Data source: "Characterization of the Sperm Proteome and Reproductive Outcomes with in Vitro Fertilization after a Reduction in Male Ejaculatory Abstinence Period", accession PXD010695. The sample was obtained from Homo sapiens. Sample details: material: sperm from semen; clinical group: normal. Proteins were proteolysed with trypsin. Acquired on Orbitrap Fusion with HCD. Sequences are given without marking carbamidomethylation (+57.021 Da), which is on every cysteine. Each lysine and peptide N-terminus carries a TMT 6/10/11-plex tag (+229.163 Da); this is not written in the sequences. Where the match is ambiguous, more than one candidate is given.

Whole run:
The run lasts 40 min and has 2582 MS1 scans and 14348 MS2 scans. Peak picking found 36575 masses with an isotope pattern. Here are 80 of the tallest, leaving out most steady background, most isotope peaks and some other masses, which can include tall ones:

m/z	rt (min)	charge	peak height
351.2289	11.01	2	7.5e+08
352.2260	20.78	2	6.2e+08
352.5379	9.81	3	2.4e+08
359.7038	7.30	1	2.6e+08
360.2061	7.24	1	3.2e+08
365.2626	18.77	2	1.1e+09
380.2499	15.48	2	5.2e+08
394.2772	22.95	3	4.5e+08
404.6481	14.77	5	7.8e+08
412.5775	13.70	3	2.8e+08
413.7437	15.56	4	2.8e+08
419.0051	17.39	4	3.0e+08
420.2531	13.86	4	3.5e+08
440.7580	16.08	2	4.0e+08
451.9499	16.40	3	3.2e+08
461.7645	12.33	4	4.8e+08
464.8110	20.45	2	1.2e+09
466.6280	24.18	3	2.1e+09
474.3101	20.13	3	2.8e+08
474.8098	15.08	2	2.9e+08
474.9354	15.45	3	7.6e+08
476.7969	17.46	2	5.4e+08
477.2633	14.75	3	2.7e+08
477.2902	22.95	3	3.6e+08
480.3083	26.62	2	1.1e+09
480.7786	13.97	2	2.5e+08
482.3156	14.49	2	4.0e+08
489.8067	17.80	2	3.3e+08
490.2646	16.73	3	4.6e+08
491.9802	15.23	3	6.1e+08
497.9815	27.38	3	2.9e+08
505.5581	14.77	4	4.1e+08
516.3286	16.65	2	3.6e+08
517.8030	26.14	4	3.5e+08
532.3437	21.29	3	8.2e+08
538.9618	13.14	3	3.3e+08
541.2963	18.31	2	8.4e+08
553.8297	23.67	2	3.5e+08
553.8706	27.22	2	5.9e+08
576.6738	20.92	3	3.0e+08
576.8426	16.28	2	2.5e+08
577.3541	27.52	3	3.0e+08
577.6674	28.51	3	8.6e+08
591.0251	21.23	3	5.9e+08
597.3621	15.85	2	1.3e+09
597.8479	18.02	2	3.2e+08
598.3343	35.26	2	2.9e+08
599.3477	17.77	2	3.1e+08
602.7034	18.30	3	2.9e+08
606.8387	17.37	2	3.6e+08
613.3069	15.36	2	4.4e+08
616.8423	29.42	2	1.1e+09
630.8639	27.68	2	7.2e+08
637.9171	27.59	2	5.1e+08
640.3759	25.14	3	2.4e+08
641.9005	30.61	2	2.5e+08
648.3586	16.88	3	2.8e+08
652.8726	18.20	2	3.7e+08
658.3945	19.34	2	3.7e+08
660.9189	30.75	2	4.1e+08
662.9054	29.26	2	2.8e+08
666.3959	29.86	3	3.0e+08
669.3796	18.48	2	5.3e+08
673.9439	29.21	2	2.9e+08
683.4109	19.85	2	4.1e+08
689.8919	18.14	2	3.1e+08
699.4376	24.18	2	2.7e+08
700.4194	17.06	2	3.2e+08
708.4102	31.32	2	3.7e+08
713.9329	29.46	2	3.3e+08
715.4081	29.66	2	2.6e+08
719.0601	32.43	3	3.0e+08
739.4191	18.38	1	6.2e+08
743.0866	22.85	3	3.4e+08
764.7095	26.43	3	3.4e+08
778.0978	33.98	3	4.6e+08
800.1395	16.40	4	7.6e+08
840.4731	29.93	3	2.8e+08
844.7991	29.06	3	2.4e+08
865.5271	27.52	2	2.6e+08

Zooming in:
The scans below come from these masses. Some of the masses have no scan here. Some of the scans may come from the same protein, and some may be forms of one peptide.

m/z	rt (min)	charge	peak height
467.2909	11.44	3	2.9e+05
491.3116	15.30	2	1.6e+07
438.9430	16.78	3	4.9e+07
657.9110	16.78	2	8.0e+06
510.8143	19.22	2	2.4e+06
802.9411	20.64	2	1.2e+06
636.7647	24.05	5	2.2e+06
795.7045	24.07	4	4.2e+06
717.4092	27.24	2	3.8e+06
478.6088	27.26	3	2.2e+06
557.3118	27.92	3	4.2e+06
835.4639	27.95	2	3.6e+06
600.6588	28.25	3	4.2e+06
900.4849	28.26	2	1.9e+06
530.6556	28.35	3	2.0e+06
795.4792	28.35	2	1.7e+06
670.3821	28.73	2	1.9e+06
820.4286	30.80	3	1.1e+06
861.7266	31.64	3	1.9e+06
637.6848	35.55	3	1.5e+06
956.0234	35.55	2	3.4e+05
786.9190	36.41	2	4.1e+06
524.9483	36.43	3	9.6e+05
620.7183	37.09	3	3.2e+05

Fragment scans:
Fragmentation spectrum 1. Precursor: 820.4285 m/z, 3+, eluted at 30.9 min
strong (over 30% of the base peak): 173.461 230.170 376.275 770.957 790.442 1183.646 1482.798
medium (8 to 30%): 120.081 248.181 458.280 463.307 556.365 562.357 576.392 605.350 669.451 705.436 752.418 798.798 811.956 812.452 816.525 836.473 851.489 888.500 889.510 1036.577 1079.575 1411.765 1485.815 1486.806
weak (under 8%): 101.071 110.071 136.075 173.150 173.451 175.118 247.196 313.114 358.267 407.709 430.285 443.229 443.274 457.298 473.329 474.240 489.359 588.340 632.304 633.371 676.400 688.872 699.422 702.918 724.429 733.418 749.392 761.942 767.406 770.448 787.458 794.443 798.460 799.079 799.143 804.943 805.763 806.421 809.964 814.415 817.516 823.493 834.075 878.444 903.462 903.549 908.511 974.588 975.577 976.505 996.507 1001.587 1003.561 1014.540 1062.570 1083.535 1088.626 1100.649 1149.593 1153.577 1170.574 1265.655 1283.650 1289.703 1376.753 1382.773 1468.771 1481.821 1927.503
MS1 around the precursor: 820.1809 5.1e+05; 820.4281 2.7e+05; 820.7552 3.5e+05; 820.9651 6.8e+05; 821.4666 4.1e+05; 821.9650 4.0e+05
Shortlist:
1. GGLVLFSANSNSSCMELSK (prob. 0.99)
Protein: Phosphoribosyl pyrophosphate synthase-associated protein 2 (PRPSAP2, O60256)
Interpreted peaks: 120.081: imm. F, 230.170: intact tag, 358.267: y1-H2O, 376.275: y1, 457.298: b3, 463.307: y2, 556.365: b4, 576.392: y3, 669.451: b5, 705.436: y4, 814.415: parent-H2O 3+, 816.525: b6, 836.473: y5, 903.549: b7, 974.588: b8, 996.507: y6, 1083.535: y7, 1088.626: b9, 1170.574: y8, 1289.703: b11

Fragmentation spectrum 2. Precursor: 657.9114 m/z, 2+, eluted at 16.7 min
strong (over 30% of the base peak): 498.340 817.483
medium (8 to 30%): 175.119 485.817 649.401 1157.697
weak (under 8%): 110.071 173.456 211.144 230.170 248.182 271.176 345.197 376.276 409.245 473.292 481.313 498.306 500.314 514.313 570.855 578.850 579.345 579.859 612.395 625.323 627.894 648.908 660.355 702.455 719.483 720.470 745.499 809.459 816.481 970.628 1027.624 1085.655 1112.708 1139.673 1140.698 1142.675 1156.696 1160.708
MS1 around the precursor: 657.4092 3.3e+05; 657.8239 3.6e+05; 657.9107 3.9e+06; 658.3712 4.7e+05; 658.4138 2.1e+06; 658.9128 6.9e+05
Shortlist:
1. DKDPILR (prob. 0.95)
Protein: 26S proteasome non-ATPase regulatory subunit 1 (PSMD1, Q99460)
Interpreted peaks: 175.119: y1, 211.144: internal PI, 230.170: intact tag, 271.176: y2-NH3, 345.197: b1, 473.292: internal KD, 481.313: y4-NH3, 485.817: y6 2+, 498.340: y4, 514.313: b5 2+, 570.855: b6 2+, 648.908: parent-H2O 2+, 649.401: parent-NH3 2+, 702.455: b2, 817.483: b3, 970.628: y6, 1027.624: b5, 1112.708: a6, 1140.698: b6

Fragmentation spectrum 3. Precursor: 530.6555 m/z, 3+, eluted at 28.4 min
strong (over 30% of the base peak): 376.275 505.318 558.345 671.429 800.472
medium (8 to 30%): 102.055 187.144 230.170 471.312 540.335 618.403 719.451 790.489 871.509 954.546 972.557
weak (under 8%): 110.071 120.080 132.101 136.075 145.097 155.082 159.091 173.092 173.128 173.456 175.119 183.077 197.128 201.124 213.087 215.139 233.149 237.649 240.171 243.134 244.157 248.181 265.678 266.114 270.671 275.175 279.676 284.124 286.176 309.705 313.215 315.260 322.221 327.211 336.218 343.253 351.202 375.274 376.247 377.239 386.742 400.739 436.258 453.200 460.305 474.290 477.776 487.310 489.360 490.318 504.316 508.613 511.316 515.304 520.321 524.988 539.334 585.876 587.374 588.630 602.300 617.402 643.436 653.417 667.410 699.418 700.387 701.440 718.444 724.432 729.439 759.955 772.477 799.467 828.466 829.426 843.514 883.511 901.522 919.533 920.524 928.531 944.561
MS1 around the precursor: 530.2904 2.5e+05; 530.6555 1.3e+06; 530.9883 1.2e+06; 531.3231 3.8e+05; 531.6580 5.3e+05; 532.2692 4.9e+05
Shortlist:
1. IQSLEATIEK (prob. 0.99)
Protein: TBC1 domain family member 1 (TBC1D1, Q86TI0)
Interpreted peaks: 102.055: imm. E, 145.097: internal AT-CO, 155.082: internal AT-H2O, 173.092: internal AT, 173.128: internal SL-CO, 187.144: internal TI-CO, 197.128: internal TI-H2O, 201.124: internal SL, 215.139: internal TI, 230.170: intact tag, 243.134: internal LE, 244.157: y2-H2O 2+, 286.176: internal ATI, 309.705: y3 2+, 315.260: a1, 343.253: b1, 376.275: y1, 386.742: y5-H2O 2+, 471.312: b2, 487.310: y2-H2O, 505.318: y2, 540.335: b3-H2O, 558.345: b3, 618.403: y3, 643.436: a4, 653.417: b4-H2O, 671.429: b4, 701.440: y4-H2O, 719.451: y4, 772.477: y5-H2O, 790.489: y5, 800.472: b5, 843.514: a6, 871.509: b6, 901.522: y6-H2O, 919.533: y6, 944.561: a7, 954.546: b7-H2O, 972.557: b7

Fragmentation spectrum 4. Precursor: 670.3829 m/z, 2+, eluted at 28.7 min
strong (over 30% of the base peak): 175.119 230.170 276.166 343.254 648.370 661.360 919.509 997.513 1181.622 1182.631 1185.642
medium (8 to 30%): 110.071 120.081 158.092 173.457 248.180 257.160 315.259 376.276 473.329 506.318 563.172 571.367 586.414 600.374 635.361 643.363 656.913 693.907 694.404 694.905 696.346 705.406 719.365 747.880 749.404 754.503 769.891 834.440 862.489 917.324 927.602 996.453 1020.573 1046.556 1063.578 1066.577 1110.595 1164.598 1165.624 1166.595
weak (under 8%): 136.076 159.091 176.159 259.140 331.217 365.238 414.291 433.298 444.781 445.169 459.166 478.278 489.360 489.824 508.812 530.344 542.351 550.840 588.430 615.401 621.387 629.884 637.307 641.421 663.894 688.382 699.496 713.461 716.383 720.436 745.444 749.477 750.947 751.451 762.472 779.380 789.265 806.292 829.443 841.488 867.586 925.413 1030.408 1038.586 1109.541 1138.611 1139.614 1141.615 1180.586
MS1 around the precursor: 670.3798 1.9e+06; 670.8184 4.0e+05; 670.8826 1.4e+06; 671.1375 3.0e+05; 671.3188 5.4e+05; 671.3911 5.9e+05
Shortlist:
1. LYENLGFVR (prob. 0.99)
Protein: N-alpha-acetyltransferase 30 (NAA30, Q147X3)
Interpreted peaks: 120.081: imm. F, 136.076: imm. Y, 158.092: y1-NH3, 175.119: y1, 230.170: intact tag, 257.160: y2-NH3, 315.259: a1, 343.254: b1, 478.278: y4, 506.318: b2, 635.361: b3, 688.382: y6-NH3, 705.406: y6, 749.404: b4, 834.440: y7, 862.489: b5, 919.509: b6, 997.513: y8, 1038.586: a7, 1066.577: b7
Apparently also in the isolation window: LAGGDWFTSR/2 at m/z 669.86, with 414.291: b2, 643.363: b5, 696.346: y5, 829.443: b6, 925.413: y8, 996.453: y9

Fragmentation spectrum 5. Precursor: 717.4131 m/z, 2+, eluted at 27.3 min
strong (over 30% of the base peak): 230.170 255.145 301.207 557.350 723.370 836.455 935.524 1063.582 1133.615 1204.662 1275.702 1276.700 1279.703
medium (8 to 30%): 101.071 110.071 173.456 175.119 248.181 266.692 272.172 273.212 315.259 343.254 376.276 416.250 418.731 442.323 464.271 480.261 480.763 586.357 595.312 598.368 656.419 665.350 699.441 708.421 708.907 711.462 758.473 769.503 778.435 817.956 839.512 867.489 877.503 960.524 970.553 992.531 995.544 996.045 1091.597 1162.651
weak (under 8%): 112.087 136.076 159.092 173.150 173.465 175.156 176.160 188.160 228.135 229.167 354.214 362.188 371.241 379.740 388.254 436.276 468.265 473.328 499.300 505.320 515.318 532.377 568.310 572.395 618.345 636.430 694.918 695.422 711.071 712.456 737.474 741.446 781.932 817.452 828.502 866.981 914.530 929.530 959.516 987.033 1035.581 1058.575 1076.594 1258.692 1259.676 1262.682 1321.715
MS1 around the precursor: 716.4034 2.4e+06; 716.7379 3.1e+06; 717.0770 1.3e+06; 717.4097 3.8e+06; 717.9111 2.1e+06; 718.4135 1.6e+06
Shortlist:
1. AYMQLVQVPR (prob. 0.99)
Protein: Radial spoke head 14 homolog (RSPH14, Q9UHP6)
Interpreted peaks: 101.071: imm. Q, 112.087: imm. R-NH3, 136.076: imm. Y, 175.119: y1, 230.170: intact tag, 255.145: y2-NH3, 272.172: y2, 273.212: a1, 301.207: b1, 354.214: y3-NH3, 371.241: y3, 436.276: a2, 464.271: b2, 499.300: y4, 595.312: b3, 598.368: y5, 723.370: b4, 836.455: b5, 839.512: y7, 935.524: b6, 970.553: y8, 1035.581: a7, 1063.582: b7, 1133.615: y9, 1162.651: b8

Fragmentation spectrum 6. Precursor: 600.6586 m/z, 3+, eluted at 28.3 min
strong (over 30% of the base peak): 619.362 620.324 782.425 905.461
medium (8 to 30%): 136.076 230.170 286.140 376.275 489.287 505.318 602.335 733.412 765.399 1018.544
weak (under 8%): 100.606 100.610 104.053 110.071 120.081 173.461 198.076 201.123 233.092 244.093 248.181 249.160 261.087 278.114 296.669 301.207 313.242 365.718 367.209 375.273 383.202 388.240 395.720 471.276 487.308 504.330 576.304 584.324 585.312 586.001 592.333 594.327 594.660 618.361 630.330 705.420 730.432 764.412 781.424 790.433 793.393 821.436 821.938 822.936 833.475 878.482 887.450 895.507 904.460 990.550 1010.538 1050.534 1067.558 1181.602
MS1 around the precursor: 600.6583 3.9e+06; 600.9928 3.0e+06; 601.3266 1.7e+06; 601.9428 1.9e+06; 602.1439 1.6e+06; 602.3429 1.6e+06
Shortlist:
1. ASTMLGDIYNEK (prob. 0.99)
Protein: Tetratricopeptide repeat protein 29 (TTC29, Q8NA56)
Interpreted peaks: 104.053: imm. M, 136.076: imm. Y, 230.170: intact tag, 244.093: internal NE, 278.114: internal YN, 286.140: internal LGD, 301.207: b1, 376.275: y1, 383.202: y4-NH3 2+, 388.240: b2, 471.276: b3-H2O, 487.308: y2-H2O, 489.287: b3, 505.318: y2, 592.333: a4, 594.660: parent-H2O 3+, 602.335: y3-NH3, 619.362: y3, 620.324: b4, 705.420: a5, 733.412: b5, 764.412: y4-H2O, 765.399: y4-NH3, 782.425: y4, 790.433: b6, 878.482: y5-NH3, 887.450: b7-H2O, 895.507: y5, 905.461: b7, 990.550: a8, 1010.538: y6, 1018.544: b8, 1050.534: y7-NH3, 1067.558: y7, 1181.602: b9

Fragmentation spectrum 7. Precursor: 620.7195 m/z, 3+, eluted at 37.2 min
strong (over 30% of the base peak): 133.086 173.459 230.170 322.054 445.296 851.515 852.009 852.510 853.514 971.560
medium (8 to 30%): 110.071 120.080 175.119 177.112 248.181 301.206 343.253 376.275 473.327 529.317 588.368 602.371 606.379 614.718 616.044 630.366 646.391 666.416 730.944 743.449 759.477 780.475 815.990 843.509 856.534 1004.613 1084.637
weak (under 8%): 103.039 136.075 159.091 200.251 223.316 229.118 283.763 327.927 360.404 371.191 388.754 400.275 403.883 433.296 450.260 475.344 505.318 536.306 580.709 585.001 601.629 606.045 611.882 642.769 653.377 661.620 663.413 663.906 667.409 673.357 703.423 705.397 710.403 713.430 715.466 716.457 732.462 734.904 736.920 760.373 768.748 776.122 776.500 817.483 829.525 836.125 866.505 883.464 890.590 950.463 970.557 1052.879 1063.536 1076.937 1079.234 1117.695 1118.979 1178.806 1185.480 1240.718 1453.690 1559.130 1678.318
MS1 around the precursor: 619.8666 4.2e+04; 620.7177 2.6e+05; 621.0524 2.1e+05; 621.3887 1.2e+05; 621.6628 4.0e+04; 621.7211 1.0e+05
Shortlist:
1. AVETLLDLIMKR (prob. 0.99)
Protein: Ras-related protein Rab-27B (RAB27B, O00194)
Interpreted peaks: 175.119: y1, 230.170: intact tag, 301.206: b1, 388.754: y4 2+, 400.275: b2, 445.296: y5 2+, 529.317: b3, 602.371: a4, 614.718: parent-H2O 3+, 630.366: b4, 646.391: y3-NH3, 663.413: y3, 666.416: y9 2+, 730.944: y10 2+, 743.449: b5, 759.477: y4-NH3, 776.500: y4, 780.475: y11 2+, 843.509: b11 2+, 856.534: b6, 971.560: b7, 1004.613: y6, 1084.637: b8, 1117.695: y7

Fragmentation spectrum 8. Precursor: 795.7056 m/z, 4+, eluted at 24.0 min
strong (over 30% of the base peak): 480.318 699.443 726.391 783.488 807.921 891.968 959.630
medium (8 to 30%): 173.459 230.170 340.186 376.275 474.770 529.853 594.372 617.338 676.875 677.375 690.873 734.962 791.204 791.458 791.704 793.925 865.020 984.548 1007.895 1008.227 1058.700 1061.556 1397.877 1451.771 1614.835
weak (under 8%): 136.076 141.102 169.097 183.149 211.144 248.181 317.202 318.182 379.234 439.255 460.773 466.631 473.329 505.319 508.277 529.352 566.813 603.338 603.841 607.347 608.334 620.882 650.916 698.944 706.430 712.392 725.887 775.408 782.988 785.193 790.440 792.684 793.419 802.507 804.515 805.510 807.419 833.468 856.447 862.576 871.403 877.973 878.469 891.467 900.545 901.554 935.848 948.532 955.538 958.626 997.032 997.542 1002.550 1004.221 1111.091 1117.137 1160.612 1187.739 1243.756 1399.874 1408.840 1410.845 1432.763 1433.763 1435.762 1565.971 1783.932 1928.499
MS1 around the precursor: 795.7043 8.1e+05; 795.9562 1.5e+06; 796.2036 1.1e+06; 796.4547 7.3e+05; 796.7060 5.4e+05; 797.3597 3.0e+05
Shortlist:
1. SNCKPSTFAYPAPLEVPKEK (prob. 0.99)
Protein: 26S proteasome non-ATPase regulatory subunit 1 (PSMD1, Q99460)
Interpreted peaks: 136.076: imm. Y, 141.102: internal PA-CO, 169.097: internal PA, 183.149: internal PL-CO, 211.144: internal PL, 230.170: intact tag, 317.202: b1, 340.186: internal PLE, 376.275: y1, 379.234: internal PAPL, 439.255: internal PLEV, 466.631: y8 3+, 474.770: b4 2+, 480.318: y4 2+, 505.319: y2, 508.277: internal PAPLE, 529.853: y5 2+, 566.813: b6 2+, 594.372: y6 2+, 607.347: internal PAPLEV, 608.334: b7-H2O 2+, 617.338: b7 2+, 650.916: y7 2+, 690.873: b8 2+, 699.443: y8 2+, 726.391: b9 2+, 734.962: y9 2+, 783.488: y10 2+, 791.204: parent-H2O 4+, 791.458: parent-H2O 4+ isotope, 791.704: parent-H2O 4+ 2nd isotope, 807.921: b10 2+, 856.447: b11 2+, 862.576: y3, 865.020: y11 2+, 891.968: b12 2+, 900.545: y12 2+, 948.532: b4, 959.630: y4, 997.032: b14 2+, 997.542: b14 2+ isotope, 1058.700: y5, 1061.556: b15 2+, 1111.091: b16 2+, 1187.739: y6, 1397.877: y8, 1433.763: b9-H2O, 1451.771: b9, 1565.971: y10, 1614.835: b10

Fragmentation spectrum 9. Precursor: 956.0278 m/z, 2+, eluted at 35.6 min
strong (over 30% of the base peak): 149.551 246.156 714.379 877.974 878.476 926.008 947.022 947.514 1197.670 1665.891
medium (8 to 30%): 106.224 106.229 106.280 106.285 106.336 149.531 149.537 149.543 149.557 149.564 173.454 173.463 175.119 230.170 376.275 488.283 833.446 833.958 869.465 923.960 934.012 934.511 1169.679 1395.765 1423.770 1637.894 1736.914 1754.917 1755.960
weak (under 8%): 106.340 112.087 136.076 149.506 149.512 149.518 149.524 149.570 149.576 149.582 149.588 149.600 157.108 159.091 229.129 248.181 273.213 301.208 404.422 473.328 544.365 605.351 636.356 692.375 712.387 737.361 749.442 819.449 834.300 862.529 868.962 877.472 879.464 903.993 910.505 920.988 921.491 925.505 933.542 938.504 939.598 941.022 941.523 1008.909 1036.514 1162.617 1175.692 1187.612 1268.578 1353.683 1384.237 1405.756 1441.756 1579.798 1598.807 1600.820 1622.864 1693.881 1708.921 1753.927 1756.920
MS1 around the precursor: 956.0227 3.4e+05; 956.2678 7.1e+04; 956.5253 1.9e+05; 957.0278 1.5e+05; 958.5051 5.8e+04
Shortlist:
1. ATSFLLALEPELEAR and a sodium ion in place of a proton (+21.982 Da), position not fixed by the fragments (prob. 0.90)
Protein: Dolichyl-diphosphooligosaccharide--protein glycosyltransferase subunit 1 (RPN1, P04843)
Interpreted peaks: 112.087: imm. R-NH3, 157.108: y1-H2O, 175.119: y1, 229.129: y2-NH3, 230.170: intact tag, 246.156: y2, 273.213: a1, 301.208: b1, 488.283: y4, 636.356: b4, 714.379: y6, 749.442: b5, 862.529: b6, 947.022: parent-H2O 2+, 947.514: parent-NH3 2+, 1162.617: y10, 1169.679: a9, 1197.670: b9, 1395.765: a11, 1405.756: b11-H2O, 1423.770: b11, 1637.894: a13, 1665.891: b13

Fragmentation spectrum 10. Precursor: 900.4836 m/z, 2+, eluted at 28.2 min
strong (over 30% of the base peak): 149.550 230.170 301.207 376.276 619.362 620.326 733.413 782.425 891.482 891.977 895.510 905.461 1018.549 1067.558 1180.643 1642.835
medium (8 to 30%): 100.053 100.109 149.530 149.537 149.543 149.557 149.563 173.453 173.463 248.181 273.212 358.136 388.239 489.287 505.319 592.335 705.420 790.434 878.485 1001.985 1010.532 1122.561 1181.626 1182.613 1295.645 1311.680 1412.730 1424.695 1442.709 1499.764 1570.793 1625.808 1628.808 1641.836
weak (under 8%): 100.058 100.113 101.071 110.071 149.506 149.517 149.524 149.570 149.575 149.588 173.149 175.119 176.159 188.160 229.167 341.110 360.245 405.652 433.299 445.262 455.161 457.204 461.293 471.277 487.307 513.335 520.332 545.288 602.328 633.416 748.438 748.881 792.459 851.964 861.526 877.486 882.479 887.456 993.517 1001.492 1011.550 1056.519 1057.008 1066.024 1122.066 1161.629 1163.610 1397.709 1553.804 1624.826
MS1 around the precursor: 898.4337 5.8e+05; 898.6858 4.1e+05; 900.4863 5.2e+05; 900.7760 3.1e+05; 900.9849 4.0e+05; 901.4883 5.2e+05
Same neutral mass as scan 6, at another charge and at about the same time. The peaks in common include that scan's b8, y1, y2, y3, y4, y5, y6 and y7.
Shortlist:
1. ASTMLGDIYNEK (prob. 0.99)
Protein: Tetratricopeptide repeat protein 29 (TTC29, Q8NA56)
Interpreted peaks: 230.170: intact tag, 273.212: a1, 301.207: b1, 360.245: a2, 376.276: y1, 388.239: b2, 461.293: a3, 471.277: b3-H2O, 487.307: y2-H2O, 489.287: b3, 505.319: y2, 592.335: a4, 619.362: y3, 620.326: b4, 705.420: a5, 733.413: b5, 782.425: y4, 790.434: b6, 878.485: y5-NH3, 887.456: b7-H2O, 891.482: parent-H2O 2+, 891.977: parent-NH3 2+, 895.510: y5, 905.461: b7, 993.517: y6-NH3, 1010.532: y6, 1018.549: b8, 1067.558: y7, 1180.643: y8, 1295.645: b10, 1311.680: y9, 1412.730: y10, 1424.695: b11, 1499.764: y11

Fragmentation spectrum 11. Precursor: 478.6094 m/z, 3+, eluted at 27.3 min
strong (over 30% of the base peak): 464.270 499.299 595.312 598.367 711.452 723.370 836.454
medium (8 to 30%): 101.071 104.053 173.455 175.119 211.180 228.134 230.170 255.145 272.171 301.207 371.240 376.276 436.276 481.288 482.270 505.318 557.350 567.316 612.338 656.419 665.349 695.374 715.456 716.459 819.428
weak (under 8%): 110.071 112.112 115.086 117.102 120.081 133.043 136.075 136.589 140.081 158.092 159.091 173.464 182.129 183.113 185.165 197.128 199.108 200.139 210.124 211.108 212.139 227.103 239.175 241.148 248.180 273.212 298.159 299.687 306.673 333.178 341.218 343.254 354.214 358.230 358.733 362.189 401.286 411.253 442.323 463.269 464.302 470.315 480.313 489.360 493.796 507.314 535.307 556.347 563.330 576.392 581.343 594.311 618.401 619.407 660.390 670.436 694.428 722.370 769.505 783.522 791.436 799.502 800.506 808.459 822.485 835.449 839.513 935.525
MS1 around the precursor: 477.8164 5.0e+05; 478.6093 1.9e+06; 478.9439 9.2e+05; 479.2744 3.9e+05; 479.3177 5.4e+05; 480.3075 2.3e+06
The same neutral mass as scan 5, at another charge and at about the same time. Recurring here: that scan's b5, b6, y1, y2, y3, y4, y5 and y7.
Shortlist:
1. AYMQLVQVPR (prob. 0.99)
Protein: Radial spoke head 14 homolog (RSPH14, Q9UHP6)
Interpreted peaks: 101.071: imm. Q, 104.053: imm. M, 136.075: imm. Y, 136.589: y2 2+, 158.092: y1-NH3, 175.119: y1, 197.128: internal VP, 200.139: internal VQ-CO, 228.134: internal VQ, 230.170: intact tag, 255.145: y2-NH3, 272.171: y2, 273.212: a1, 299.687: y5 2+, 301.207: b1, 341.218: internal QLV, 354.214: y3-NH3, 371.240: y3, 436.276: a2, 464.270: b2, 481.288: y4-H2O, 482.270: y4-NH3, 499.299: y4, 567.316: y9 2+, 581.343: y5-NH3, 595.312: b3, 598.367: y5, 694.428: y6-NH3, 695.374: a4, 711.452: y6, 723.370: b4, 808.459: a5, 819.428: b5-NH3, 822.485: y7-NH3, 836.454: b5, 839.513: y7, 935.525: b6
Apparently also in the isolation window: LVDVICEK/3 at m/z 478.62, with 376.276: y1, 442.323: b2, 505.318: y2, 557.350: b3, 656.419: b4, 665.349: y3, 769.505: b5

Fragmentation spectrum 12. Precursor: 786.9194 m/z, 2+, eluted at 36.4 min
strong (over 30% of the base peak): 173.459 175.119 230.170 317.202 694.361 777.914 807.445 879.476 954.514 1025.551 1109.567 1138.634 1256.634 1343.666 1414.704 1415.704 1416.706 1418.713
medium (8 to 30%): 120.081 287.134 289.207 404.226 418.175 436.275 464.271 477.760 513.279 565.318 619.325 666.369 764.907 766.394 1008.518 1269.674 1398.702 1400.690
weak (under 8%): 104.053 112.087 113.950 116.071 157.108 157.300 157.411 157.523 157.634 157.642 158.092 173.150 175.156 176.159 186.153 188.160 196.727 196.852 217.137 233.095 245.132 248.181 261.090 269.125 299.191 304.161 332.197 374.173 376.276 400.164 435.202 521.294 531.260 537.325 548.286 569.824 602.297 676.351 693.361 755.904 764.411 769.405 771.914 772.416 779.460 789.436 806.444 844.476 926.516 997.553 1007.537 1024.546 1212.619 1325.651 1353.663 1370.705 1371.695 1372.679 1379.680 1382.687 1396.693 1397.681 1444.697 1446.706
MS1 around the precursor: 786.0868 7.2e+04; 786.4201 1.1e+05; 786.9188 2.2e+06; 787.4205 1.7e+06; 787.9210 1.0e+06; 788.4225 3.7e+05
Shortlist:
1. SFTELFALMER (prob. 0.99)
Protein: Tetratricopeptide repeat protein 29 (TTC29, Q8NA56)
Interpreted peaks: 104.053: imm. M, 112.087: imm. R-NH3, 120.081: imm. F, 157.108: y1-H2O, 158.092: y1-NH3, 175.119: y1, 217.137: internal LM-CO, 230.170: intact tag, 233.095: internal ME-CO, 245.132: internal LM, 261.090: internal ME, 287.134: y2-NH3, 289.207: a1, 304.161: y2, 317.202: b1, 332.197: internal LFA, 374.173: internal LME, 418.175: y3-NH3, 435.202: y3, 436.275: a2, 464.271: b2, 531.260: y4-NH3, 537.325: a3, 548.286: y4, 565.318: b3, 602.297: y5-NH3, 619.325: y5, 666.369: a4, 676.351: b4-H2O, 694.361: b4, 766.394: y6, 777.914: parent-H2O 2+, 789.436: b5-H2O, 807.445: b5, 879.476: y7, 926.516: a6, 954.514: b6, 997.553: a7, 1007.537: b7-H2O, 1008.518: y8, 1025.551: b7, 1109.567: y9, 1138.634: b8, 1256.634: y10, 1269.674: b9

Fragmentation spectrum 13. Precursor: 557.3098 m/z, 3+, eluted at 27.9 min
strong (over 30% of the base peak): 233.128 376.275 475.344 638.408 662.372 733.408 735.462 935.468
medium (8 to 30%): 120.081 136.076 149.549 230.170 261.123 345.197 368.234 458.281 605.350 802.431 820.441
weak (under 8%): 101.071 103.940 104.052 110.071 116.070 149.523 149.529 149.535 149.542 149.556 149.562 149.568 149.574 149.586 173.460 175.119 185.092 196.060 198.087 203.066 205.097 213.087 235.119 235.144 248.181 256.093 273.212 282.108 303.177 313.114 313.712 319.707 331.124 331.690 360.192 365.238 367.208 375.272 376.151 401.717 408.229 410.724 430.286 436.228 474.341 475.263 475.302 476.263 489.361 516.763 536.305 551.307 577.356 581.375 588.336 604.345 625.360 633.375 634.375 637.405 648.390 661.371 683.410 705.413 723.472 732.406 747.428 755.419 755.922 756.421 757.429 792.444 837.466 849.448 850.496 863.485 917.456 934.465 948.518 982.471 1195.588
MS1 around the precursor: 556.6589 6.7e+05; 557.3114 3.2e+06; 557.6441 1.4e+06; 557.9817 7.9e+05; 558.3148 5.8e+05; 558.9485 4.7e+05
Shortlist:
1. DIFGASDPYVK (prob. 0.99)
Protein: E3 ubiquitin-protein ligase NEDD4-like (NEDD4L, Q96PU5)
Interpreted peaks: 120.081: imm. F, 136.076: imm. Y, 185.092: internal DP-CO, 203.066: internal SD, 205.097: internal FG, 213.087: internal DP, 230.170: intact tag, 233.128: internal PY-CO, 261.123: internal PY, 319.707: y3 2+, 331.124: internal GASD, 345.197: b1, 360.192: internal PYV, 368.234: y4 2+, 376.151: internal DPY, 376.275: y1, 430.286: a2, 458.281: b2, 475.344: y2, 551.307: parent-H2O 3+, 577.356: a3, 605.350: b3, 634.375: a4, 638.408: y3, 662.372: b4, 705.413: a5, 733.408: b5, 735.462: y4, 792.444: a6, 802.431: b6-H2O, 820.441: b6, 917.456: b7-H2O, 935.468: b7, 1195.588: b9
Apparently also in the isolation window: MLNFNVPHIK/3 at m/z 557.67, with 489.361: y2, 588.336: b3, 723.472: y4, 849.448: b5, 948.518: b6

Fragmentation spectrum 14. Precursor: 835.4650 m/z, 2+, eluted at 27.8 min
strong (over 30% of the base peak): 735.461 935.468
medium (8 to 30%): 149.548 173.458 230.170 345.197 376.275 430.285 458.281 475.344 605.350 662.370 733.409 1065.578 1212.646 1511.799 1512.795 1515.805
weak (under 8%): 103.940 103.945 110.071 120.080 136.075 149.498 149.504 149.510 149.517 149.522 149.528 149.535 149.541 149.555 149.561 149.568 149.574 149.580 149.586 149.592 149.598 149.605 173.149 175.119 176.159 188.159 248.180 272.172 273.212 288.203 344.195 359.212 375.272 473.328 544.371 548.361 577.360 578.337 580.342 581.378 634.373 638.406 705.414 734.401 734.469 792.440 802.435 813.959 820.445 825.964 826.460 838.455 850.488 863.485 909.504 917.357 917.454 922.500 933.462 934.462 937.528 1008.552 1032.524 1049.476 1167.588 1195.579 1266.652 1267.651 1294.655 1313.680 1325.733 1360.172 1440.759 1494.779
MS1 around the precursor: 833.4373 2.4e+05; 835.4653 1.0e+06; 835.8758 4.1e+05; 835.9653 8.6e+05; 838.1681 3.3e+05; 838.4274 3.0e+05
The same neutral mass as scan 13, in a different charge state and at about the same time. Recurring here: that scan's b5, b6, b7, b9, y1, y2, y3 and y4.
Shortlist:
1. DIFGASDPYVK (prob. 0.99)
Protein: E3 ubiquitin-protein ligase NEDD4-like (NEDD4L, Q96PU5)
Interpreted peaks: 120.080: imm. F, 136.075: imm. Y, 230.170: intact tag, 345.197: b1, 376.275: y1, 430.285: a2, 458.281: b2, 475.344: y2, 577.360: a3, 605.350: b3, 634.373: a4, 638.406: y3, 662.370: b4, 705.414: a5, 733.409: b5, 735.461: y4, 792.440: a6, 802.435: b6-H2O, 820.445: b6, 826.460: parent-H2O 2+, 850.488: y5, 917.454: b7-H2O, 935.468: b7, 937.528: y6, 1008.552: y7, 1032.524: b8, 1065.578: y8, 1167.588: a9, 1195.579: b9, 1212.646: y9, 1266.652: a10, 1267.651: a10 isotope, 1294.655: b10, 1325.733: y10

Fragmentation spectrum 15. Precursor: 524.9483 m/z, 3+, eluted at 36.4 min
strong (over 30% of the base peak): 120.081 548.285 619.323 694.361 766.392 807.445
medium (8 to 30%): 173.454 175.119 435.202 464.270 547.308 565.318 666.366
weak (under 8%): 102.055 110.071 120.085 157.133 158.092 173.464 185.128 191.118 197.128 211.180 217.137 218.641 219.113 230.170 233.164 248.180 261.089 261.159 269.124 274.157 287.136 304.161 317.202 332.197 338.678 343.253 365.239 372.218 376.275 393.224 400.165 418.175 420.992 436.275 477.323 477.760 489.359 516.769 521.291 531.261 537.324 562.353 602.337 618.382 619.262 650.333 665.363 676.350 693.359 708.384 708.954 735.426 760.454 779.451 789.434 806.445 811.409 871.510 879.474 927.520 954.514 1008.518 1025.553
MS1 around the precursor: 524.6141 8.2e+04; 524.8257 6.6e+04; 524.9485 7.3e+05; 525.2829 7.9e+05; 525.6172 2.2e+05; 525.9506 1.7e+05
Same neutral mass as scan 12, at another charge and at about the same time. The peaks in common include that scan's y1, y2, y3, y4, y5, y6, y7 and y8.
Shortlist:
1. SFTELFALMER (prob. 0.99)
Protein: Tetratricopeptide repeat protein 29 (TTC29, Q8NA56)
Interpreted peaks: 102.055: imm. E, 120.081: imm. F, 157.133: internal AL-CO, 158.092: y1-NH3, 175.119: y1, 185.128: internal AL, 191.118: internal FA-CO, 219.113: internal FA, 230.170: intact tag, 233.164: internal LF-CO, 261.089: internal ME, 261.159: internal LF, 287.136: y2-NH3, 304.161: y2, 317.202: b1, 332.197: internal LFA, 418.175: y3-NH3, 435.202: y3, 436.275: a2, 464.270: b2, 531.261: y4-NH3, 537.324: a3, 547.308: b3-H2O, 548.285: y4, 565.318: b3, 619.323: y5, 666.366: a4, 676.350: b4-H2O, 694.361: b4, 766.392: y6, 779.451: a5, 789.434: b5-H2O, 807.445: b5, 879.474: y7, 954.514: b6, 1008.518: y8, 1025.553: b7

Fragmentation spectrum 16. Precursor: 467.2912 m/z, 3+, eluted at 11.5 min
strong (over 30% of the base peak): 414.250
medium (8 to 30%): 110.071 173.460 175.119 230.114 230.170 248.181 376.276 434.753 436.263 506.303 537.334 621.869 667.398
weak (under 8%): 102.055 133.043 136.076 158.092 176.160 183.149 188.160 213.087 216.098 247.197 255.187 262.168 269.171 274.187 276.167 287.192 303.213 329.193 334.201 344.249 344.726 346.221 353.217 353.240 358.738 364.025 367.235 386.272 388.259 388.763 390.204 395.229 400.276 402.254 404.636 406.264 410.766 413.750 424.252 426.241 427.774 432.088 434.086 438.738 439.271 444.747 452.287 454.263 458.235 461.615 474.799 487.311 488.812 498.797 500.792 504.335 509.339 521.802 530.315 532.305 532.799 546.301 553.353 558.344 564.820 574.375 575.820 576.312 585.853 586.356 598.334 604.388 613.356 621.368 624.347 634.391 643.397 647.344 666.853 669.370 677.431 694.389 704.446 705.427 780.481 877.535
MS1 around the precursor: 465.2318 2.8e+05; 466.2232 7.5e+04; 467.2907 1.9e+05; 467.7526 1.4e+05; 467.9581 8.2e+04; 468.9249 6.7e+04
Shortlist:
1. RHPLYQK (prob. 0.99)
Protein: Secernin-3 (SCRN3, Q0VDG4)
Interpreted peaks: 110.071: imm. H, 136.076: imm. Y, 230.170: intact tag, 262.168: b2 2+, 334.201: y3 2+, 367.235: b4 2+, 376.276: y1, 386.272: b1, 439.271: y5 2+, 461.615: parent-NH3 3+, 487.311: y2-NH3, 504.335: y2, 506.303: b2-NH3, 667.398: y3, 780.481: y4, 877.535: y5

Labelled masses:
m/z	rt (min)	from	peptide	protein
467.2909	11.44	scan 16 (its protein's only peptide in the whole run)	RHPLYQK	SCRN3 (rests on one peptide)
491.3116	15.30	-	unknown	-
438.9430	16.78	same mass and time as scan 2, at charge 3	DKDPILR	PSMD1
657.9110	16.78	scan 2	DKDPILR	PSMD1
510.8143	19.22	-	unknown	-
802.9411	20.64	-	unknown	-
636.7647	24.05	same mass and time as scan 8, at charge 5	SNCKPSTFAYPAPLEVPKEK	PSMD1
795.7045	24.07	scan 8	SNCKPSTFAYPAPLEVPKEK	PSMD1
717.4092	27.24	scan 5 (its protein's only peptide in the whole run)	AYMQLVQVPR	RSPH14 (rests on one peptide)
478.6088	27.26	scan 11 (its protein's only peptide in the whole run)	AYMQLVQVPR	RSPH14 (rests on one peptide)
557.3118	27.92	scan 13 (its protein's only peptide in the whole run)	DIFGASDPYVK	NEDD4L (rests on one peptide)
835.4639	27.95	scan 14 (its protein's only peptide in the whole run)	DIFGASDPYVK	NEDD4L (rests on one peptide)
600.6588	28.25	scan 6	ASTMLGDIYNEK	TTC29
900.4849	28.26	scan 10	ASTMLGDIYNEK	TTC29
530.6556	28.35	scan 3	IQSLEATIEK	TBC1D1
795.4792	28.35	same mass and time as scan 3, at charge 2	IQSLEATIEK	TBC1D1
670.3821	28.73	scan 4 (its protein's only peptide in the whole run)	LYENLGFVR	NAA30 (rests on one peptide)
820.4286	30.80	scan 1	GGLVLFSANSNSSCMELSK	PRPSAP2
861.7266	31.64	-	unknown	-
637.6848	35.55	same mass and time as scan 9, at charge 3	ATSFLLALEPELEAR plus a sodium ion in place of a proton (+21.982 Da), site not determined	RPN1
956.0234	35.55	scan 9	ATSFLLALEPELEAR + a sodium ion in place of a proton (+21.982 Da) (site open)	RPN1
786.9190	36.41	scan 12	SFTELFALMER	TTC29
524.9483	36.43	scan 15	SFTELFALMER	TTC29
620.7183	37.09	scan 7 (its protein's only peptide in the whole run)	AVETLLDLIMKR	RAB27B (rests on one peptide)

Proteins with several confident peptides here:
- Scans 2 and 8: 2 peptides of 26S proteasome non-ATPase regulatory subunit 1 (PSMD1, Q99460). These scans cover residues 573-579 and 804-823 of its 953 residues.
- Scans 6, 10, 12 and 15: 2 peptides of Tetratricopeptide repeat protein 29 (TTC29, Q8NA56). These scans cover residues 80-90 and 356-367 of its 475 residues.